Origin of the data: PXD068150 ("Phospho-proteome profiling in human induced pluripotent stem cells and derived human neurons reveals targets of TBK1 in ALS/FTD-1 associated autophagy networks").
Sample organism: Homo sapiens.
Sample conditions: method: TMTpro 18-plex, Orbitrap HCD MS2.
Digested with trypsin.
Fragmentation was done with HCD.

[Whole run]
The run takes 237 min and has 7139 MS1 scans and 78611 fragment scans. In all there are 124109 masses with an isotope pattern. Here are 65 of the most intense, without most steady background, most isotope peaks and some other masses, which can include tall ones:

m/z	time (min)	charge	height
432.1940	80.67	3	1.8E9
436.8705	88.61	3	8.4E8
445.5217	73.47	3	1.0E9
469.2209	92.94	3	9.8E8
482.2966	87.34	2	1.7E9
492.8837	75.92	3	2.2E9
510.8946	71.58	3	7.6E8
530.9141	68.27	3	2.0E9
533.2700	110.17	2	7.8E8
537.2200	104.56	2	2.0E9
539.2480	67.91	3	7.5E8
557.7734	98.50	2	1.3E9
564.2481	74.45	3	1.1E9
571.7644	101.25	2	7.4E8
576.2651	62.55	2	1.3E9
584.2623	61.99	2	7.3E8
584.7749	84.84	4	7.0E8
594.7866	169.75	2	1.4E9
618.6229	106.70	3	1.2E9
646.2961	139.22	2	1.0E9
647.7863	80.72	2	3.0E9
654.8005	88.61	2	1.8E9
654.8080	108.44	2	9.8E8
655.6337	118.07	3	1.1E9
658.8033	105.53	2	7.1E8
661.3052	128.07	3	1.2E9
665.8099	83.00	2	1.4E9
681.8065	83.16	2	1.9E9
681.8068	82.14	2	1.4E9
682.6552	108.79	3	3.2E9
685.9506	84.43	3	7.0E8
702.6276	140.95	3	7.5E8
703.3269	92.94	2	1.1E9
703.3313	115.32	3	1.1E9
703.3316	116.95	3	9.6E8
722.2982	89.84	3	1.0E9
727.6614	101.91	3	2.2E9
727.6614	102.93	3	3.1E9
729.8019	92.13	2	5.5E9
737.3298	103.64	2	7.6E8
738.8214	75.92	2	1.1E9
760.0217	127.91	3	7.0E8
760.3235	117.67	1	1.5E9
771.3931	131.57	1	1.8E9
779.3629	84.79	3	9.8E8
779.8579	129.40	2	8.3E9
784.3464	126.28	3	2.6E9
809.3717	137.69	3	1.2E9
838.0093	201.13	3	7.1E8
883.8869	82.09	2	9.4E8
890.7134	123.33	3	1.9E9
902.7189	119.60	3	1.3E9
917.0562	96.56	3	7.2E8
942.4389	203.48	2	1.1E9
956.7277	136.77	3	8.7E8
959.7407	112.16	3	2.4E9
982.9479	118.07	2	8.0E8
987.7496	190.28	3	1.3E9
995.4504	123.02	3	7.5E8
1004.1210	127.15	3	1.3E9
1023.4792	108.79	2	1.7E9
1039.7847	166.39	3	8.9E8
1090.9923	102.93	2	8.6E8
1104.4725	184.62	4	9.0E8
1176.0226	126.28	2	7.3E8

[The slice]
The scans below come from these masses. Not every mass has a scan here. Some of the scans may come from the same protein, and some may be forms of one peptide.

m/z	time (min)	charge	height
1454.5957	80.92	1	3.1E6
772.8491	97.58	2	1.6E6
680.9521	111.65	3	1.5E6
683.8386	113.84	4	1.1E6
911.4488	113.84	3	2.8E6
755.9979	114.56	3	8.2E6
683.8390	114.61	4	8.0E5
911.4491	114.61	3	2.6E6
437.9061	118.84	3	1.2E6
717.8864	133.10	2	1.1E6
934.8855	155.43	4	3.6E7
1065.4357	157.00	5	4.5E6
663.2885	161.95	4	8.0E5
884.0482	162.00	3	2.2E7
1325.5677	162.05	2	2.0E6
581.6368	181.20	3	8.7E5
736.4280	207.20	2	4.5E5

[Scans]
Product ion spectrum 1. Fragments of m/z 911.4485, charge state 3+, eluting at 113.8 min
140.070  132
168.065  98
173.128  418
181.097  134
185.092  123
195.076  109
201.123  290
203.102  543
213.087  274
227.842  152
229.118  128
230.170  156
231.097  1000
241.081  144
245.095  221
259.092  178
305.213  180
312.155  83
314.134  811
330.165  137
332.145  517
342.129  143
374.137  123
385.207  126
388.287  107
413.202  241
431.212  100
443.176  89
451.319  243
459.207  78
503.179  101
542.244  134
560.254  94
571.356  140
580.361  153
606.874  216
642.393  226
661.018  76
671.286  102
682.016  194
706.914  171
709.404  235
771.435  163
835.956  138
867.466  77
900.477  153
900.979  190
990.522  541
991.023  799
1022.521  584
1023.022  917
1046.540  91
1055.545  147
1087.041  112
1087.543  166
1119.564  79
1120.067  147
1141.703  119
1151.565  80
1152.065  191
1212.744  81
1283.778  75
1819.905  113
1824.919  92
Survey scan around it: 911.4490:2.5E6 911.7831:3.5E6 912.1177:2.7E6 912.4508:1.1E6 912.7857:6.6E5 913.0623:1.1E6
Fragment assignments: 173.128 = internal TV-CO, 201.123 = internal TV, 203.102 = a2, 213.087 = b2-H2O, 229.118 = internal VE, 231.097 = b2, 241.081 = internal EE-H2O, 245.095 = internal PM[Oxidation], 259.092 = internal EE, 305.213 = intact tag, 312.155 = internal ETV-H2O, 314.134 = b3-H2O, 330.165 = internal ETV, 332.145 = b3, 374.137 = internal EPM[Oxidation], 413.202 = b4-H2O, 431.212 = b4, 451.319 = y1, 459.207 = internal ETVE, 503.179 = internal EEPM[Oxidation], 542.244 = b5-H2O, 560.254 = b5, 571.356 = y4²⁺, 580.361 = y2, 606.874 = y5²⁺, 642.393 = y6²⁺, 671.286 = b6-H2O, 706.914 = y7²⁺, 709.404 = y3, 771.435 = y8²⁺, 835.956 = y9²⁺, 900.477 = y10²⁺, 900.979 = y10²⁺ 13C, 990.522 = y12-CH4SO²⁺, 991.023 = y12-CH4SO²⁺ 13C, 1022.521 = y12²⁺, 1023.022 = y12²⁺ 13C, 1087.041 = y13²⁺, 1087.543 = y13²⁺ 13C, 1119.564 = y14-CH4SO²⁺, 1120.067 = y14-CH4SO²⁺ 13C, 1141.703 = y4, 1151.565 = y14²⁺, 1152.065 = y14²⁺ 13C, 1212.744 = y5, 1283.778 = y6
Suggested sequence: TETVEEPM[Oxidation]EEEEAAK[TMTpro]EEK[TMTpro]
Probability correct: 99%
Other possibilities: none

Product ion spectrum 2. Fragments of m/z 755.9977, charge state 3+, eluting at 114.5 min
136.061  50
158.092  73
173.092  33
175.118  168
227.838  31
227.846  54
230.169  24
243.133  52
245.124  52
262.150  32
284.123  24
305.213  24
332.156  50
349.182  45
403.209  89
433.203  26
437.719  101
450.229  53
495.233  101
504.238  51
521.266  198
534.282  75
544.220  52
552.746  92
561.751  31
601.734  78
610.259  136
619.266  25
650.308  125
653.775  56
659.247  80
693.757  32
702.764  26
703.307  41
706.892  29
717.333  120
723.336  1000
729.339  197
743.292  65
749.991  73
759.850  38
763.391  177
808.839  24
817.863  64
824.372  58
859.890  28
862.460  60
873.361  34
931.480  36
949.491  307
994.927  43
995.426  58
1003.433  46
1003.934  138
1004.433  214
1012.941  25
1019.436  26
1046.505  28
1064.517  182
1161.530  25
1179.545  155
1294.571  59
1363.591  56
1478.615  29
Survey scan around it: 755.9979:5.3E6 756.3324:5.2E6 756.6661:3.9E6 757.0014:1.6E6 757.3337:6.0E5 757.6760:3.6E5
Fragment assignments: 158.092 = y1-NH3, 173.092 = internal AT, 175.118 = y1, 243.133 = internal LE, 245.124 = y2-NH3, 262.150 = y2, 305.213 = intact tag, 332.156 = y3-NH3, 349.182 = y3, 403.209 = b5²⁺, 433.203 = y4-NH3, 437.719 = b6-H3PO4²⁺, 450.229 = y4, 495.233 = b7-H3PO4²⁺, 504.238 = y5-NH3, 521.266 = y5, 534.282 = b3, 544.220 = b7²⁺, 552.746 = b8-H3PO4²⁺, 601.734 = b8²⁺, 610.259 = b9-H3PO4²⁺, 650.308 = y6, 653.775 = b10-H3PO4²⁺, 659.247 = b9²⁺, 693.757 = b10-H2O²⁺, 702.764 = b10²⁺, 703.307 = b11-H3PO4²⁺, 723.336 = precursor-H3PO4³⁺, 743.292 = b11-H2O²⁺, 749.991 = precursor-H2O³⁺, 759.850 = b12-H3PO4²⁺, 763.391 = y7, 808.839 = b12²⁺, 817.863 = y15-H3PO4²⁺, 824.372 = b13-H3PO4²⁺, 859.890 = b14-H3PO4²⁺, 862.460 = y8, 873.361 = b13²⁺, 931.480 = y9-H2O, 949.491 = y9, 1046.505 = y10-H2O, 1064.517 = y10, 1161.530 = y11-H2O, 1179.545 = y11, 1294.571 = y12, 1363.591 = y13-H3PO4, 1478.615 = y14-H3PO4
Suggested sequence: [TMTpro]-GGDRDS[Phospho]DDDSVLEATSSR
Probability correct: 99%
Other possibilities: none

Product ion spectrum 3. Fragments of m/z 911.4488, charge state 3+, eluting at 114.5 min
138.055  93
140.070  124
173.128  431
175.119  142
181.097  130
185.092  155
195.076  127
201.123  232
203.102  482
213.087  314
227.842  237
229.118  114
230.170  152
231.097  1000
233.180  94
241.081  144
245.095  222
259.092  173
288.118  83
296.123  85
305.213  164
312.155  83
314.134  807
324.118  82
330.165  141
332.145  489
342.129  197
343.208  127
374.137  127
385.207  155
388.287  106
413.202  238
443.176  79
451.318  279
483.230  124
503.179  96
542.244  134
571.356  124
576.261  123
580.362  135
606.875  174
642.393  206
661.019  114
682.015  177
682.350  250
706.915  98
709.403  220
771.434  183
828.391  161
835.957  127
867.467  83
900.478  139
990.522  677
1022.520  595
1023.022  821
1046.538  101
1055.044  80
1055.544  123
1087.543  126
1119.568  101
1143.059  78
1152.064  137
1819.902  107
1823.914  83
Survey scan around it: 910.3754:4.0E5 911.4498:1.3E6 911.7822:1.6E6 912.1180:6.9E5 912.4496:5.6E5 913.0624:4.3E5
Same precursor as scan 1. The peaks in common include scan 1's y4²⁺, y5²⁺, y6²⁺, y7²⁺, y8²⁺, y9²⁺, y10²⁺ and y12²⁺.
Fragment assignments: 173.128 = internal TV-CO, 201.123 = internal TV, 203.102 = a2, 213.087 = b2-H2O, 229.118 = internal VE, 231.097 = b2, 241.081 = internal EE-H2O, 245.095 = internal PM[Oxidation], 259.092 = internal EE, 305.213 = intact tag, 312.155 = internal ETV-H2O, 314.134 = b3-H2O, 330.165 = internal ETV, 332.145 = b3, 374.137 = internal EPM[Oxidation], 413.202 = b4-H2O, 451.318 = y1, 503.179 = internal EEPM[Oxidation], 542.244 = b5-H2O, 571.356 = y4²⁺, 580.362 = y2, 606.875 = y5²⁺, 642.393 = y6²⁺, 706.915 = y7²⁺, 709.403 = y3, 771.434 = y8²⁺, 835.957 = y9²⁺, 900.478 = y10²⁺, 990.522 = y12-CH4SO²⁺, 1022.520 = y12²⁺, 1023.022 = y12²⁺ 13C, 1143.059 = y14-NH3²⁺
Suggested sequence: TETVEEPM[Oxidation]EEEEAAK[TMTpro]EEK[TMTpro]
Probability correct: 99%
Other possibilities: none

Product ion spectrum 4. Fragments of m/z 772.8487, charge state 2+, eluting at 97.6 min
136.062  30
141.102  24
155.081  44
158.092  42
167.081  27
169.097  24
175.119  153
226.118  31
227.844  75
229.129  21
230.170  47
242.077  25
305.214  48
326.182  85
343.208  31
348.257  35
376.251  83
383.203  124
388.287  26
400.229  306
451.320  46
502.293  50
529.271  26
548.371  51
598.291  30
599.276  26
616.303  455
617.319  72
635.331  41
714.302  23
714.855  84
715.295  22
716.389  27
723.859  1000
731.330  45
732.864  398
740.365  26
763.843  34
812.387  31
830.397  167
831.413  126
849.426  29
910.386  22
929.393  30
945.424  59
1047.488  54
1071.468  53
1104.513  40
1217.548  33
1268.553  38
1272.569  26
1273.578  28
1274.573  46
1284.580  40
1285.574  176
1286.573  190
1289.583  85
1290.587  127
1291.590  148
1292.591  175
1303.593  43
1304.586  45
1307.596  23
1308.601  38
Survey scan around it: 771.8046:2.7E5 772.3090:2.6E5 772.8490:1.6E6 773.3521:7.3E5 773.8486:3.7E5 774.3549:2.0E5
Fragment assignments: 141.102 = internal PA-CO, 155.081 = internal GP, 158.092 = y1-NH3, 169.097 = internal PA, 175.119 = y1, 226.118 = internal GPA, 229.129 = y2-NH3, 305.214 = intact tag, 326.182 = y3-NH3, 343.208 = y3, 348.257 = a1, 376.251 = b1, 383.203 = y4-NH3, 400.229 = y4, 502.293 = b3-H3PO4, 529.271 = y5, 598.291 = y6-H2O, 599.276 = y6-NH3, 616.303 = y6, 617.319 = b4-H3PO4, 714.302 = y7-NH3, 715.295 = b4, 716.389 = b5-H3PO4, 723.859 = precursor-H3PO4²⁺, 731.330 = y7, 763.843 = precursor-H2O²⁺, 812.387 = y8-H2O, 830.397 = y8, 831.413 = b6-H3PO4, 929.393 = b6, 945.424 = y9, 1047.488 = b8-H3PO4, 1071.468 = y11-H3PO4, 1104.513 = b9-H3PO4
Suggested sequence: [TMTpro]-AGS[Phospho]DVDSEGPAR
Probability correct: 99%
Other possibilities: none

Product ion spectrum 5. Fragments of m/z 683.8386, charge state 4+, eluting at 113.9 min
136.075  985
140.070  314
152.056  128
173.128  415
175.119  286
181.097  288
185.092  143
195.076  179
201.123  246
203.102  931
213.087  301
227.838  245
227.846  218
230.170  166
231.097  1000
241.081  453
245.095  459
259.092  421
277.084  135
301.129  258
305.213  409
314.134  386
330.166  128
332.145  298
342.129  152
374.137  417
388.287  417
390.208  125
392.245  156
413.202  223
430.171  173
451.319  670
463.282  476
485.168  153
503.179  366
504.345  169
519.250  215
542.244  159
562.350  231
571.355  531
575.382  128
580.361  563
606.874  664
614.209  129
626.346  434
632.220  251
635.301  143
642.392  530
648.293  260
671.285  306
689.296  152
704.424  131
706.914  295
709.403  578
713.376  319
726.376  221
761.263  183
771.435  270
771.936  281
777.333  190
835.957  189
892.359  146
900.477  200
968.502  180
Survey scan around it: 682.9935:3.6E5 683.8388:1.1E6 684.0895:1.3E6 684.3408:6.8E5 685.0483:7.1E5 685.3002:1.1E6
Same neutral mass as scan 3, in a different charge state. Recurring here: scan 3's y3, y4²⁺, y5²⁺, y6²⁺, y7²⁺, y8²⁺, y9²⁺ and y10²⁺.
Fragment assignments: 173.128 = internal TV-CO, 201.123 = internal TV, 203.102 = a2, 213.087 = b2-H2O, 231.097 = b2, 241.081 = internal EE-H2O, 245.095 = internal PM[Oxidation], 259.092 = internal EE, 277.084 = internal M[Oxidation]E, 305.213 = intact tag, 314.134 = b3-H2O, 330.166 = internal ETV, 332.145 = b3, 374.137 = internal EPM[Oxidation], 413.202 = b4-H2O, 451.319 = y1, 503.179 = internal EEPM[Oxidation], 504.345 = internal AK[TMTpro], 542.244 = b5-H2O, 562.350 = y2-H2O, 571.355 = y4²⁺, 575.382 = internal AAK[TMTpro], 580.361 = y2, 606.874 = y5²⁺, 632.220 = internal PM[Oxidation]EEE, 642.392 = y6²⁺, 671.285 = b6-H2O, 689.296 = b6, 704.424 = internal EAAK[TMTpro], 706.914 = y7²⁺, 709.403 = y3, 761.263 = internal PM[Oxidation]EEEE, 771.435 = y8²⁺, 771.936 = y8²⁺ 13C, 835.957 = y9²⁺, 900.477 = y10²⁺
Suggested sequence: TETVEEPM[Oxidation]EEEEAAK[TMTpro]EEK[TMTpro]
Probability correct: 99%
Other possibilities: none

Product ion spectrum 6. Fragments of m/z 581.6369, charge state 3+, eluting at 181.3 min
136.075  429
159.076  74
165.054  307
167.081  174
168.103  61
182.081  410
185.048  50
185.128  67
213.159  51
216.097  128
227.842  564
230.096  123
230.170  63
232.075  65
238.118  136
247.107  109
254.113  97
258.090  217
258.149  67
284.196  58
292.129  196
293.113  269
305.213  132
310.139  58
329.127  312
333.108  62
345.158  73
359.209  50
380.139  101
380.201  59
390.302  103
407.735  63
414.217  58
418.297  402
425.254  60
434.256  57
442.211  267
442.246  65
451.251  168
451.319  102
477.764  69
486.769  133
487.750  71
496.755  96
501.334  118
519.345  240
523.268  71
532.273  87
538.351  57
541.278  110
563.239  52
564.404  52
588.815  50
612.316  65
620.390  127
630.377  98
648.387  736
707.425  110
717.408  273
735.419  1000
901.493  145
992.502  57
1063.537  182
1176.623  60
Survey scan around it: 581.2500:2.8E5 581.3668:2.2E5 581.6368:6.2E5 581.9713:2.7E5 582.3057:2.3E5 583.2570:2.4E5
Fragment assignments: 136.075 = imm. Y, 159.076 = internal AS, 182.081 = y1, 185.128 = internal AL, 213.159 = internal LV, 216.097 = internal SQ, 230.096 = internal PC[Carbamidomethyl]-CO, 232.075 = internal C[Carbamidomethyl]A, 258.090 = internal PC[Carbamidomethyl], 284.196 = internal ALV, 292.129 = y2-H2O, 293.113 = y2-NH3, 305.213 = intact tag, 310.139 = y2, 329.127 = internal PC[Carbamidomethyl]A, 345.158 = internal C[Carbamidomethyl]AL, 390.302 = a1, 418.297 = b1, 442.211 = internal PC[Carbamidomethyl]AL, 501.334 = b2-H2O, 519.345 = b2, 541.278 = internal PC[Carbamidomethyl]ALV, 612.316 = internal PC[Carbamidomethyl]ALVA, 620.390 = a3, 630.377 = b3-H2O, 648.387 = b3, 707.425 = a4, 717.408 = b4-H2O, 735.419 = b4, 992.502 = b6, 1063.537 = b7, 1176.623 = b8
Suggested sequence: [TMTpro]-LTESPC[Carbamidomethyl]ALVASQY
Probability correct: 99%
Other possibilities: none

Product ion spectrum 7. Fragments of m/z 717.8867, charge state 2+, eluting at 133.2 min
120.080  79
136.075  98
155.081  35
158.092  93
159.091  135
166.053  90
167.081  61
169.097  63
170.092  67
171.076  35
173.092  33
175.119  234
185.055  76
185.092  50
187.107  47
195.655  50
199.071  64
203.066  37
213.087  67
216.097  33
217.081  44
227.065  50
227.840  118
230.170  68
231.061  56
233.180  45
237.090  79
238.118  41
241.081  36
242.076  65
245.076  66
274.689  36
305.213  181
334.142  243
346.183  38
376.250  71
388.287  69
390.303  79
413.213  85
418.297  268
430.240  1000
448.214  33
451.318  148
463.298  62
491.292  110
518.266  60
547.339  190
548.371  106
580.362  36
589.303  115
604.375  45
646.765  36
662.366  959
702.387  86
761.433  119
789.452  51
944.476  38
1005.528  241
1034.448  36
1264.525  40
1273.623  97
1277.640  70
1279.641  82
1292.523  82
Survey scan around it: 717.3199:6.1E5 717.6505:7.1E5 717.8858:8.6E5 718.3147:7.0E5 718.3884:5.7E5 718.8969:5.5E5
Fragment assignments: 158.092 = y1-NH3, 159.091 = imm. W, 175.119 = y1, 305.213 = intact tag, 413.213 = y4-NH3, 430.240 = y4, 463.298 = a1, 491.292 = b1, 604.375 = b2, 789.452 = b4, 944.476 = y9, 1005.528 = b6
Suggested sequence: [TMTpro]-WINATDPSAR
Probability correct: 99%
Other possibilities: none

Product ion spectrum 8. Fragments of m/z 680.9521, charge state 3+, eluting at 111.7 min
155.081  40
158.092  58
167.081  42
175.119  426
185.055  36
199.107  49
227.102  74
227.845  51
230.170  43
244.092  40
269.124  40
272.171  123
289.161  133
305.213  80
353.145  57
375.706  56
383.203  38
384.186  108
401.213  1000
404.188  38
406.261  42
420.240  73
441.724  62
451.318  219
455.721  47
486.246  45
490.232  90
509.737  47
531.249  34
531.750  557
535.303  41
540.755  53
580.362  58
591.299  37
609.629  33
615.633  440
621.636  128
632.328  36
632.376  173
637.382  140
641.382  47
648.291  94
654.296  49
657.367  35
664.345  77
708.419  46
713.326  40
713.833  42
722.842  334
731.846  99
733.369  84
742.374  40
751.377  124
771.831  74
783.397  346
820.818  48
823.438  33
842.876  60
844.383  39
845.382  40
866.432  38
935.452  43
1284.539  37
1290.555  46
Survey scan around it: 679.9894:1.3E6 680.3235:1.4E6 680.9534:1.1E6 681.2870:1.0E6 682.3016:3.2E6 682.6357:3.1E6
Fragment assignments: 158.092 = y1-NH3, 175.119 = y1, 305.213 = intact tag, 375.706 = b4²⁺, 383.203 = y3-H2O, 384.186 = y3-NH3, 401.213 = y3, 420.240 = b1, 455.721 = b5²⁺, 490.232 = b6-H3PO4²⁺, 648.291 = precursor-H3PO4³⁺, 771.831 = b11-H3PO4²⁺, 783.397 = y7, 820.818 = b11²⁺, 866.432 = y8-H3PO4
Suggested sequence: [TMTpro]-DSSRC[Carbamidomethyl]S[Phospho]T[Phospho]PGLDPER
Probability correct: 98%
Other possibilities: none

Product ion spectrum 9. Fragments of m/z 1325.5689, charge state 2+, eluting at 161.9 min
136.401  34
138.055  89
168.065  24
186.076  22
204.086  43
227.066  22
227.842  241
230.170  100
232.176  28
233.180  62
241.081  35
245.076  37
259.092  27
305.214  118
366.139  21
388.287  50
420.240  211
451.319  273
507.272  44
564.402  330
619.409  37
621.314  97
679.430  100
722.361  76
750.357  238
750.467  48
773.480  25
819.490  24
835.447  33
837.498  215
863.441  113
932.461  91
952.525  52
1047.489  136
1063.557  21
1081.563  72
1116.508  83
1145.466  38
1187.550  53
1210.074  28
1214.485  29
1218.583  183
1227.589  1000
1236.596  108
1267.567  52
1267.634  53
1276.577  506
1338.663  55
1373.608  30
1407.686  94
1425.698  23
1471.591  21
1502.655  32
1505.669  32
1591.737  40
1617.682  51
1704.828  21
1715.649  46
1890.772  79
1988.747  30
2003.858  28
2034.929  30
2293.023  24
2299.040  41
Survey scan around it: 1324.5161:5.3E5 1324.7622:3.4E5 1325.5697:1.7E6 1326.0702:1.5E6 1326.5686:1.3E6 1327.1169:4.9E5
Fragment assignments: 227.066 = internal ED-H2O, 241.081 = internal EE-H2O, 245.076 = internal ED, 259.092 = internal EE, 305.214 = intact tag, 420.240 = b1, 451.319 = y1, 507.272 = b2, 564.402 = y2, 621.314 = b3, 679.430 = y3, 722.361 = a4, 750.357 = b4, 750.467 = y4, 819.490 = y5-H2O, 835.447 = a5, 837.498 = y5, 863.441 = b5, 932.461 = b6-H3PO4, 952.525 = y6, 1047.489 = b7-H3PO4, 1063.557 = y7-H2O, 1081.563 = y7, 1145.466 = b7, 1214.485 = b8-H3PO4, 1267.634 = y9, 1276.577 = precursor-H3PO4²⁺, 1338.663 = y10, 1407.686 = y11-H3PO4, 1471.591 = b11-H3PO4, 1505.669 = y11, 1715.649 = b13-H3PO4, 1988.747 = b16-H3PO4
Suggested sequence: [TMTpro]-DSNELS[Phospho]DS[Phospho]AGEEDSADLK[TMTpro]
Probability correct: 99%
Other possibilities: none

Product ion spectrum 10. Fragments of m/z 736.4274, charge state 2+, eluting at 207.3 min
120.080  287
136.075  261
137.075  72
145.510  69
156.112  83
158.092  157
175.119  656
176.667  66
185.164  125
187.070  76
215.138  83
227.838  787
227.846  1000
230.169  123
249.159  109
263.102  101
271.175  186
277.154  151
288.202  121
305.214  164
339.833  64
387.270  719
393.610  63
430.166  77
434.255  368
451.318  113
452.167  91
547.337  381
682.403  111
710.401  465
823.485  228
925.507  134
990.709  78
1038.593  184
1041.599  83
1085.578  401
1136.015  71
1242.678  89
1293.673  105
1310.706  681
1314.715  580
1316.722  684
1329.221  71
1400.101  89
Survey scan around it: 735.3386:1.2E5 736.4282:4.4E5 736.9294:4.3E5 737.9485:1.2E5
Fragment assignments: 120.080 = imm. F, 136.075 = imm. Y, 158.092 = y1-NH3, 175.119 = y1, 249.159 = internal LY-CO, 263.102 = internal FD, 271.175 = y2-NH3, 277.154 = internal LY, 288.202 = y2, 305.214 = intact tag, 387.270 = y3, 434.255 = b1, 547.337 = b2, 682.403 = a3, 710.401 = b3, 823.485 = b4, 925.507 = y7, 1038.593 = y8, 1085.578 = b6
Suggested sequence: [TMTpro]-ELYLFDVLR
Probability correct: 99%
Other possibilities: none

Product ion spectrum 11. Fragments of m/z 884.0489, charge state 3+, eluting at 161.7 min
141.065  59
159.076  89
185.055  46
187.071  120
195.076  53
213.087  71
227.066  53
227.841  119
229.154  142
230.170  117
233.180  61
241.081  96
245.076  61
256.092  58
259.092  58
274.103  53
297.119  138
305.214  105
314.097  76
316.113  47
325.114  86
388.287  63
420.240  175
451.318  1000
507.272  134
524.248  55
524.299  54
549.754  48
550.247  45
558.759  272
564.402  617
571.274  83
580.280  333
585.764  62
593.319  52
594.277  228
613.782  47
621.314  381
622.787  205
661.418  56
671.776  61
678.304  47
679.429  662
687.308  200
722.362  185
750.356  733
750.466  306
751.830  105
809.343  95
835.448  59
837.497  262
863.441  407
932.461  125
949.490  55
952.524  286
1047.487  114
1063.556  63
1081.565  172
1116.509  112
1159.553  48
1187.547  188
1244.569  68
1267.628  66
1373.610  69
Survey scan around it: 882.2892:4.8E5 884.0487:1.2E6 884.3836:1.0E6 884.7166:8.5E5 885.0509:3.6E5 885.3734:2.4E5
Same neutral mass as scan 9, at another charge and at about the same time. Recurring here: scan 9's y1, y2, y3, y4, y5, y6, y7 and y9.
Fragment assignments: 141.065 = internal SA-H2O, 159.076 = internal SA, 187.071 = internal GE, 227.066 = internal ED-H2O, 241.081 = internal EE-H2O, 245.076 = internal ED, 256.092 = internal DSA-H2O, 259.092 = internal EE, 274.103 = internal DSA, 305.214 = intact tag, 316.113 = internal GEE, 420.240 = b1, 451.318 = y1, 507.272 = b2, 564.402 = y2, 593.319 = a3, 621.314 = b3, 661.418 = y3-H2O, 679.429 = y3, 722.362 = a4, 750.356 = b4, 750.466 = y4, 835.448 = a5, 837.497 = y5, 863.441 = b5, 932.461 = b6-H3PO4, 952.524 = y6, 1047.487 = b7-H3PO4, 1063.556 = y7-H2O, 1081.565 = y7, 1267.628 = y9
Suggested sequence: [TMTpro]-DSNELS[Phospho]DS[Phospho]AGEEDSADLK[TMTpro]
Probability correct: 99%
Other possibilities: none

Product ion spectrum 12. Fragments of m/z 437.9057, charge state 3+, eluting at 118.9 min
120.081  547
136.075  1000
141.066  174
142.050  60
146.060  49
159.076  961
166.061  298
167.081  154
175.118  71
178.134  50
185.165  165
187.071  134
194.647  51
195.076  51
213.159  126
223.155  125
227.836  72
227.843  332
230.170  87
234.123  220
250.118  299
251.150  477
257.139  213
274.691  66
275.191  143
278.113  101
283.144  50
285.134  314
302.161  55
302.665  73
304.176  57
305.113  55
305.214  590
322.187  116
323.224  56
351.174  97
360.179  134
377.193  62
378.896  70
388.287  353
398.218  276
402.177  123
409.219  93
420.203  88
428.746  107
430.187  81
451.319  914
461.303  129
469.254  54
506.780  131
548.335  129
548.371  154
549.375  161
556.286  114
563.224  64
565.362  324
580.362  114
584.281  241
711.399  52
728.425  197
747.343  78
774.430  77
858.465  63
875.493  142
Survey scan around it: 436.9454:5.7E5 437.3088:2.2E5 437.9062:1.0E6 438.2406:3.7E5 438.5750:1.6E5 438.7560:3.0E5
Fragment assignments: 120.081 = imm. F, 136.075 = imm. Y, 159.076 = a2, 187.071 = b2, 223.155 = internal IH-CO, 250.118 = internal YN-CO, 251.150 = internal IH, 257.139 = internal HF-CO, 278.113 = internal YN, 285.134 = internal HF, 305.214 = intact tag, 322.187 = internal AIH, 398.218 = internal IHF, 451.319 = y1, 469.254 = internal AIHF, 506.780 = y5²⁺, 548.335 = y2-NH3, 556.286 = a5, 565.362 = y2, 584.281 = b5, 711.399 = y3-NH3, 728.425 = y3, 747.343 = b6, 858.465 = y4-NH3, 875.493 = y4
Suggested sequence: DAIHFYNK[TMTpro]
Probability correct: 99%
Other possibilities: none

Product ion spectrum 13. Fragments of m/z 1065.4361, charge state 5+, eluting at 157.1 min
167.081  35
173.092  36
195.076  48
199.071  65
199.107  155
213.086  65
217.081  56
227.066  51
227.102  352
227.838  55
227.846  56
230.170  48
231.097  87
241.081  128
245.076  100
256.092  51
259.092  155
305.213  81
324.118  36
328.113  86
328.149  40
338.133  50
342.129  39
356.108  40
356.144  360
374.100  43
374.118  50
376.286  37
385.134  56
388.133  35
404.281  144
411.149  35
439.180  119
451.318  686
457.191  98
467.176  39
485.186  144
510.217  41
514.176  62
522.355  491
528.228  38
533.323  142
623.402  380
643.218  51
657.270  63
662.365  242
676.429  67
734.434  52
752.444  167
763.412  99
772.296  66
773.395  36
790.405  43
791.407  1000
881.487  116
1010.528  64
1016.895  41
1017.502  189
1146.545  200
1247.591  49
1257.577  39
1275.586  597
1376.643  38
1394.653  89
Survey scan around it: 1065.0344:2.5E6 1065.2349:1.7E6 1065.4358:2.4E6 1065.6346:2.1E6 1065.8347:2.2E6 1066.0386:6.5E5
Fragment assignments: 173.092 = internal TA, 199.071 = internal DT-H2O, 199.107 = internal EP-CO, 213.086 = internal ET-H2O, 217.081 = internal DT, 227.066 = internal ED-H2O, 227.102 = internal EP, 231.097 = internal ET, 241.081 = internal EE-H2O, 245.076 = internal ED, 259.092 = internal EE, 305.213 = intact tag, 338.133 = internal EEP-H2O, 356.108 = internal EDE-H2O, 356.144 = internal EEP, 374.118 = internal EDE, 376.286 = a1, 388.133 = internal EEE, 404.281 = b1, 451.318 = y1, 457.191 = internal PEET, 485.186 = internal EEEP, 522.355 = y2, 528.228 = internal PEETA, 533.323 = b2, 623.402 = y3, 657.270 = internal PEETAE, 662.365 = b3, 734.434 = y4-H2O, 752.444 = y4, 763.412 = a4, 773.395 = b4-H2O, 791.407 = b4, 881.487 = y5, 1010.528 = y6, 1017.502 = b6, 1146.545 = b7, 1247.591 = a8, 1257.577 = b8-H2O, 1275.586 = b8, 1394.653 = y10-H3PO4
Suggested sequence: [TMTpro]-VEEEPEEEPEETAEDTTEDTEQDEDEEM[Oxidation]DVGT[Phospho]DEEEETAK[TMTpro] isolated at M+2
Probability correct: 55%
Other possibilities: [TMTpro]-VEEEPEEEPEET[Phospho]AEDTTEDTEQDEDEEM[Oxidation]DVGTDEEEETAK[TMTpro] isolated at M+2 10%; [TMTpro]-VEEEPEEEPEETAEDT[Phospho]TEDTEQDEDEEM[Oxidation]DVGTDEEEETAK[TMTpro] isolated at M+2 10%; [TMTpro]-VEEEPEEEPEETAEDTTEDT[Phospho]EQDEDEEM[Oxidation]DVGTDEEEETAK[TMTpro] isolated at M+2 10%
Same sequence; the site is what is uncertain.

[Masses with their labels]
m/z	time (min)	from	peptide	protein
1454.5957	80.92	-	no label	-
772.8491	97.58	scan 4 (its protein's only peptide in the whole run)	[TMTpro]-AGS[Phospho]DVDSEGPAR	TMEM229A (rests on one peptide)
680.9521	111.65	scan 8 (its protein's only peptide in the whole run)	[TMTpro]-DSSRC[Carbamidomethyl]S[Phospho]T[Phospho]PGLDPER	MTHFR (rests on one peptide)
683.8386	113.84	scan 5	TETVEEPM[Oxidation]EEEEAAK[TMTpro]EEK[TMTpro]	HSP90B1
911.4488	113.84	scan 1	TETVEEPM[Oxidation]EEEEAAK[TMTpro]EEK[TMTpro]	HSP90B1
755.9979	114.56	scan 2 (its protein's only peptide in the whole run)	[TMTpro]-GGDRDS[Phospho]DDDSVLEATSSR	FBRSL1 (rests on one peptide)
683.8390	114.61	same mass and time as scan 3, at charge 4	TETVEEPM[Oxidation]EEEEAAK[TMTpro]EEK[TMTpro]	HSP90B1
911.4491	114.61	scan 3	TETVEEPM[Oxidation]EEEEAAK[TMTpro]EEK[TMTpro]	HSP90B1
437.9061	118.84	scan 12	DAIHFYNK[TMTpro]	STIP1
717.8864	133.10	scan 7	[TMTpro]-WINATDPSAR	ASNS
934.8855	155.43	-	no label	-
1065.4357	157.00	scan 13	[TMTpro]-VEEEPEEEPEETAEDTTEDTEQDEDEEM[Oxidation]DVGT[Phospho]DEEEETAK[TMTpro] isolated at M+2 (uncertain)	HSP90B1, if the peptide is right
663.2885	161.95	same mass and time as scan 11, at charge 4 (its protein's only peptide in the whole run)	[TMTpro]-DSNELS[Phospho]DS[Phospho]AGEEDSADLK[TMTpro]	MORC2 (rests on one peptide)
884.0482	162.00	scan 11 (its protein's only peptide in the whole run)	[TMTpro]-DSNELS[Phospho]DS[Phospho]AGEEDSADLK[TMTpro]	MORC2 (rests on one peptide)
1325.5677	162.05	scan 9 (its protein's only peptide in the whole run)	[TMTpro]-DSNELS[Phospho]DS[Phospho]AGEEDSADLK[TMTpro]	MORC2 (rests on one peptide)
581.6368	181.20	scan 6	[TMTpro]-LTESPC[Carbamidomethyl]ALVASQY	HSP90B1
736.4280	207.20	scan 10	[TMTpro]-ELYLFDVLR	ASNS

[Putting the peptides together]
- Scans 1, 3, 5 and 6: 2 peptides of Endoplasmin (HSP90B1, P14625). These scans cover residues 286-303 and 640-652 of its 803 residues. Scan 13 may belong here too.
- Scans 7 and 10: 2 peptides of Asparagine synthetase [glutamine-hydrolyzing] (ASNS, P08243). These scans cover residues 396-404 and 541-550 of its 561 residues.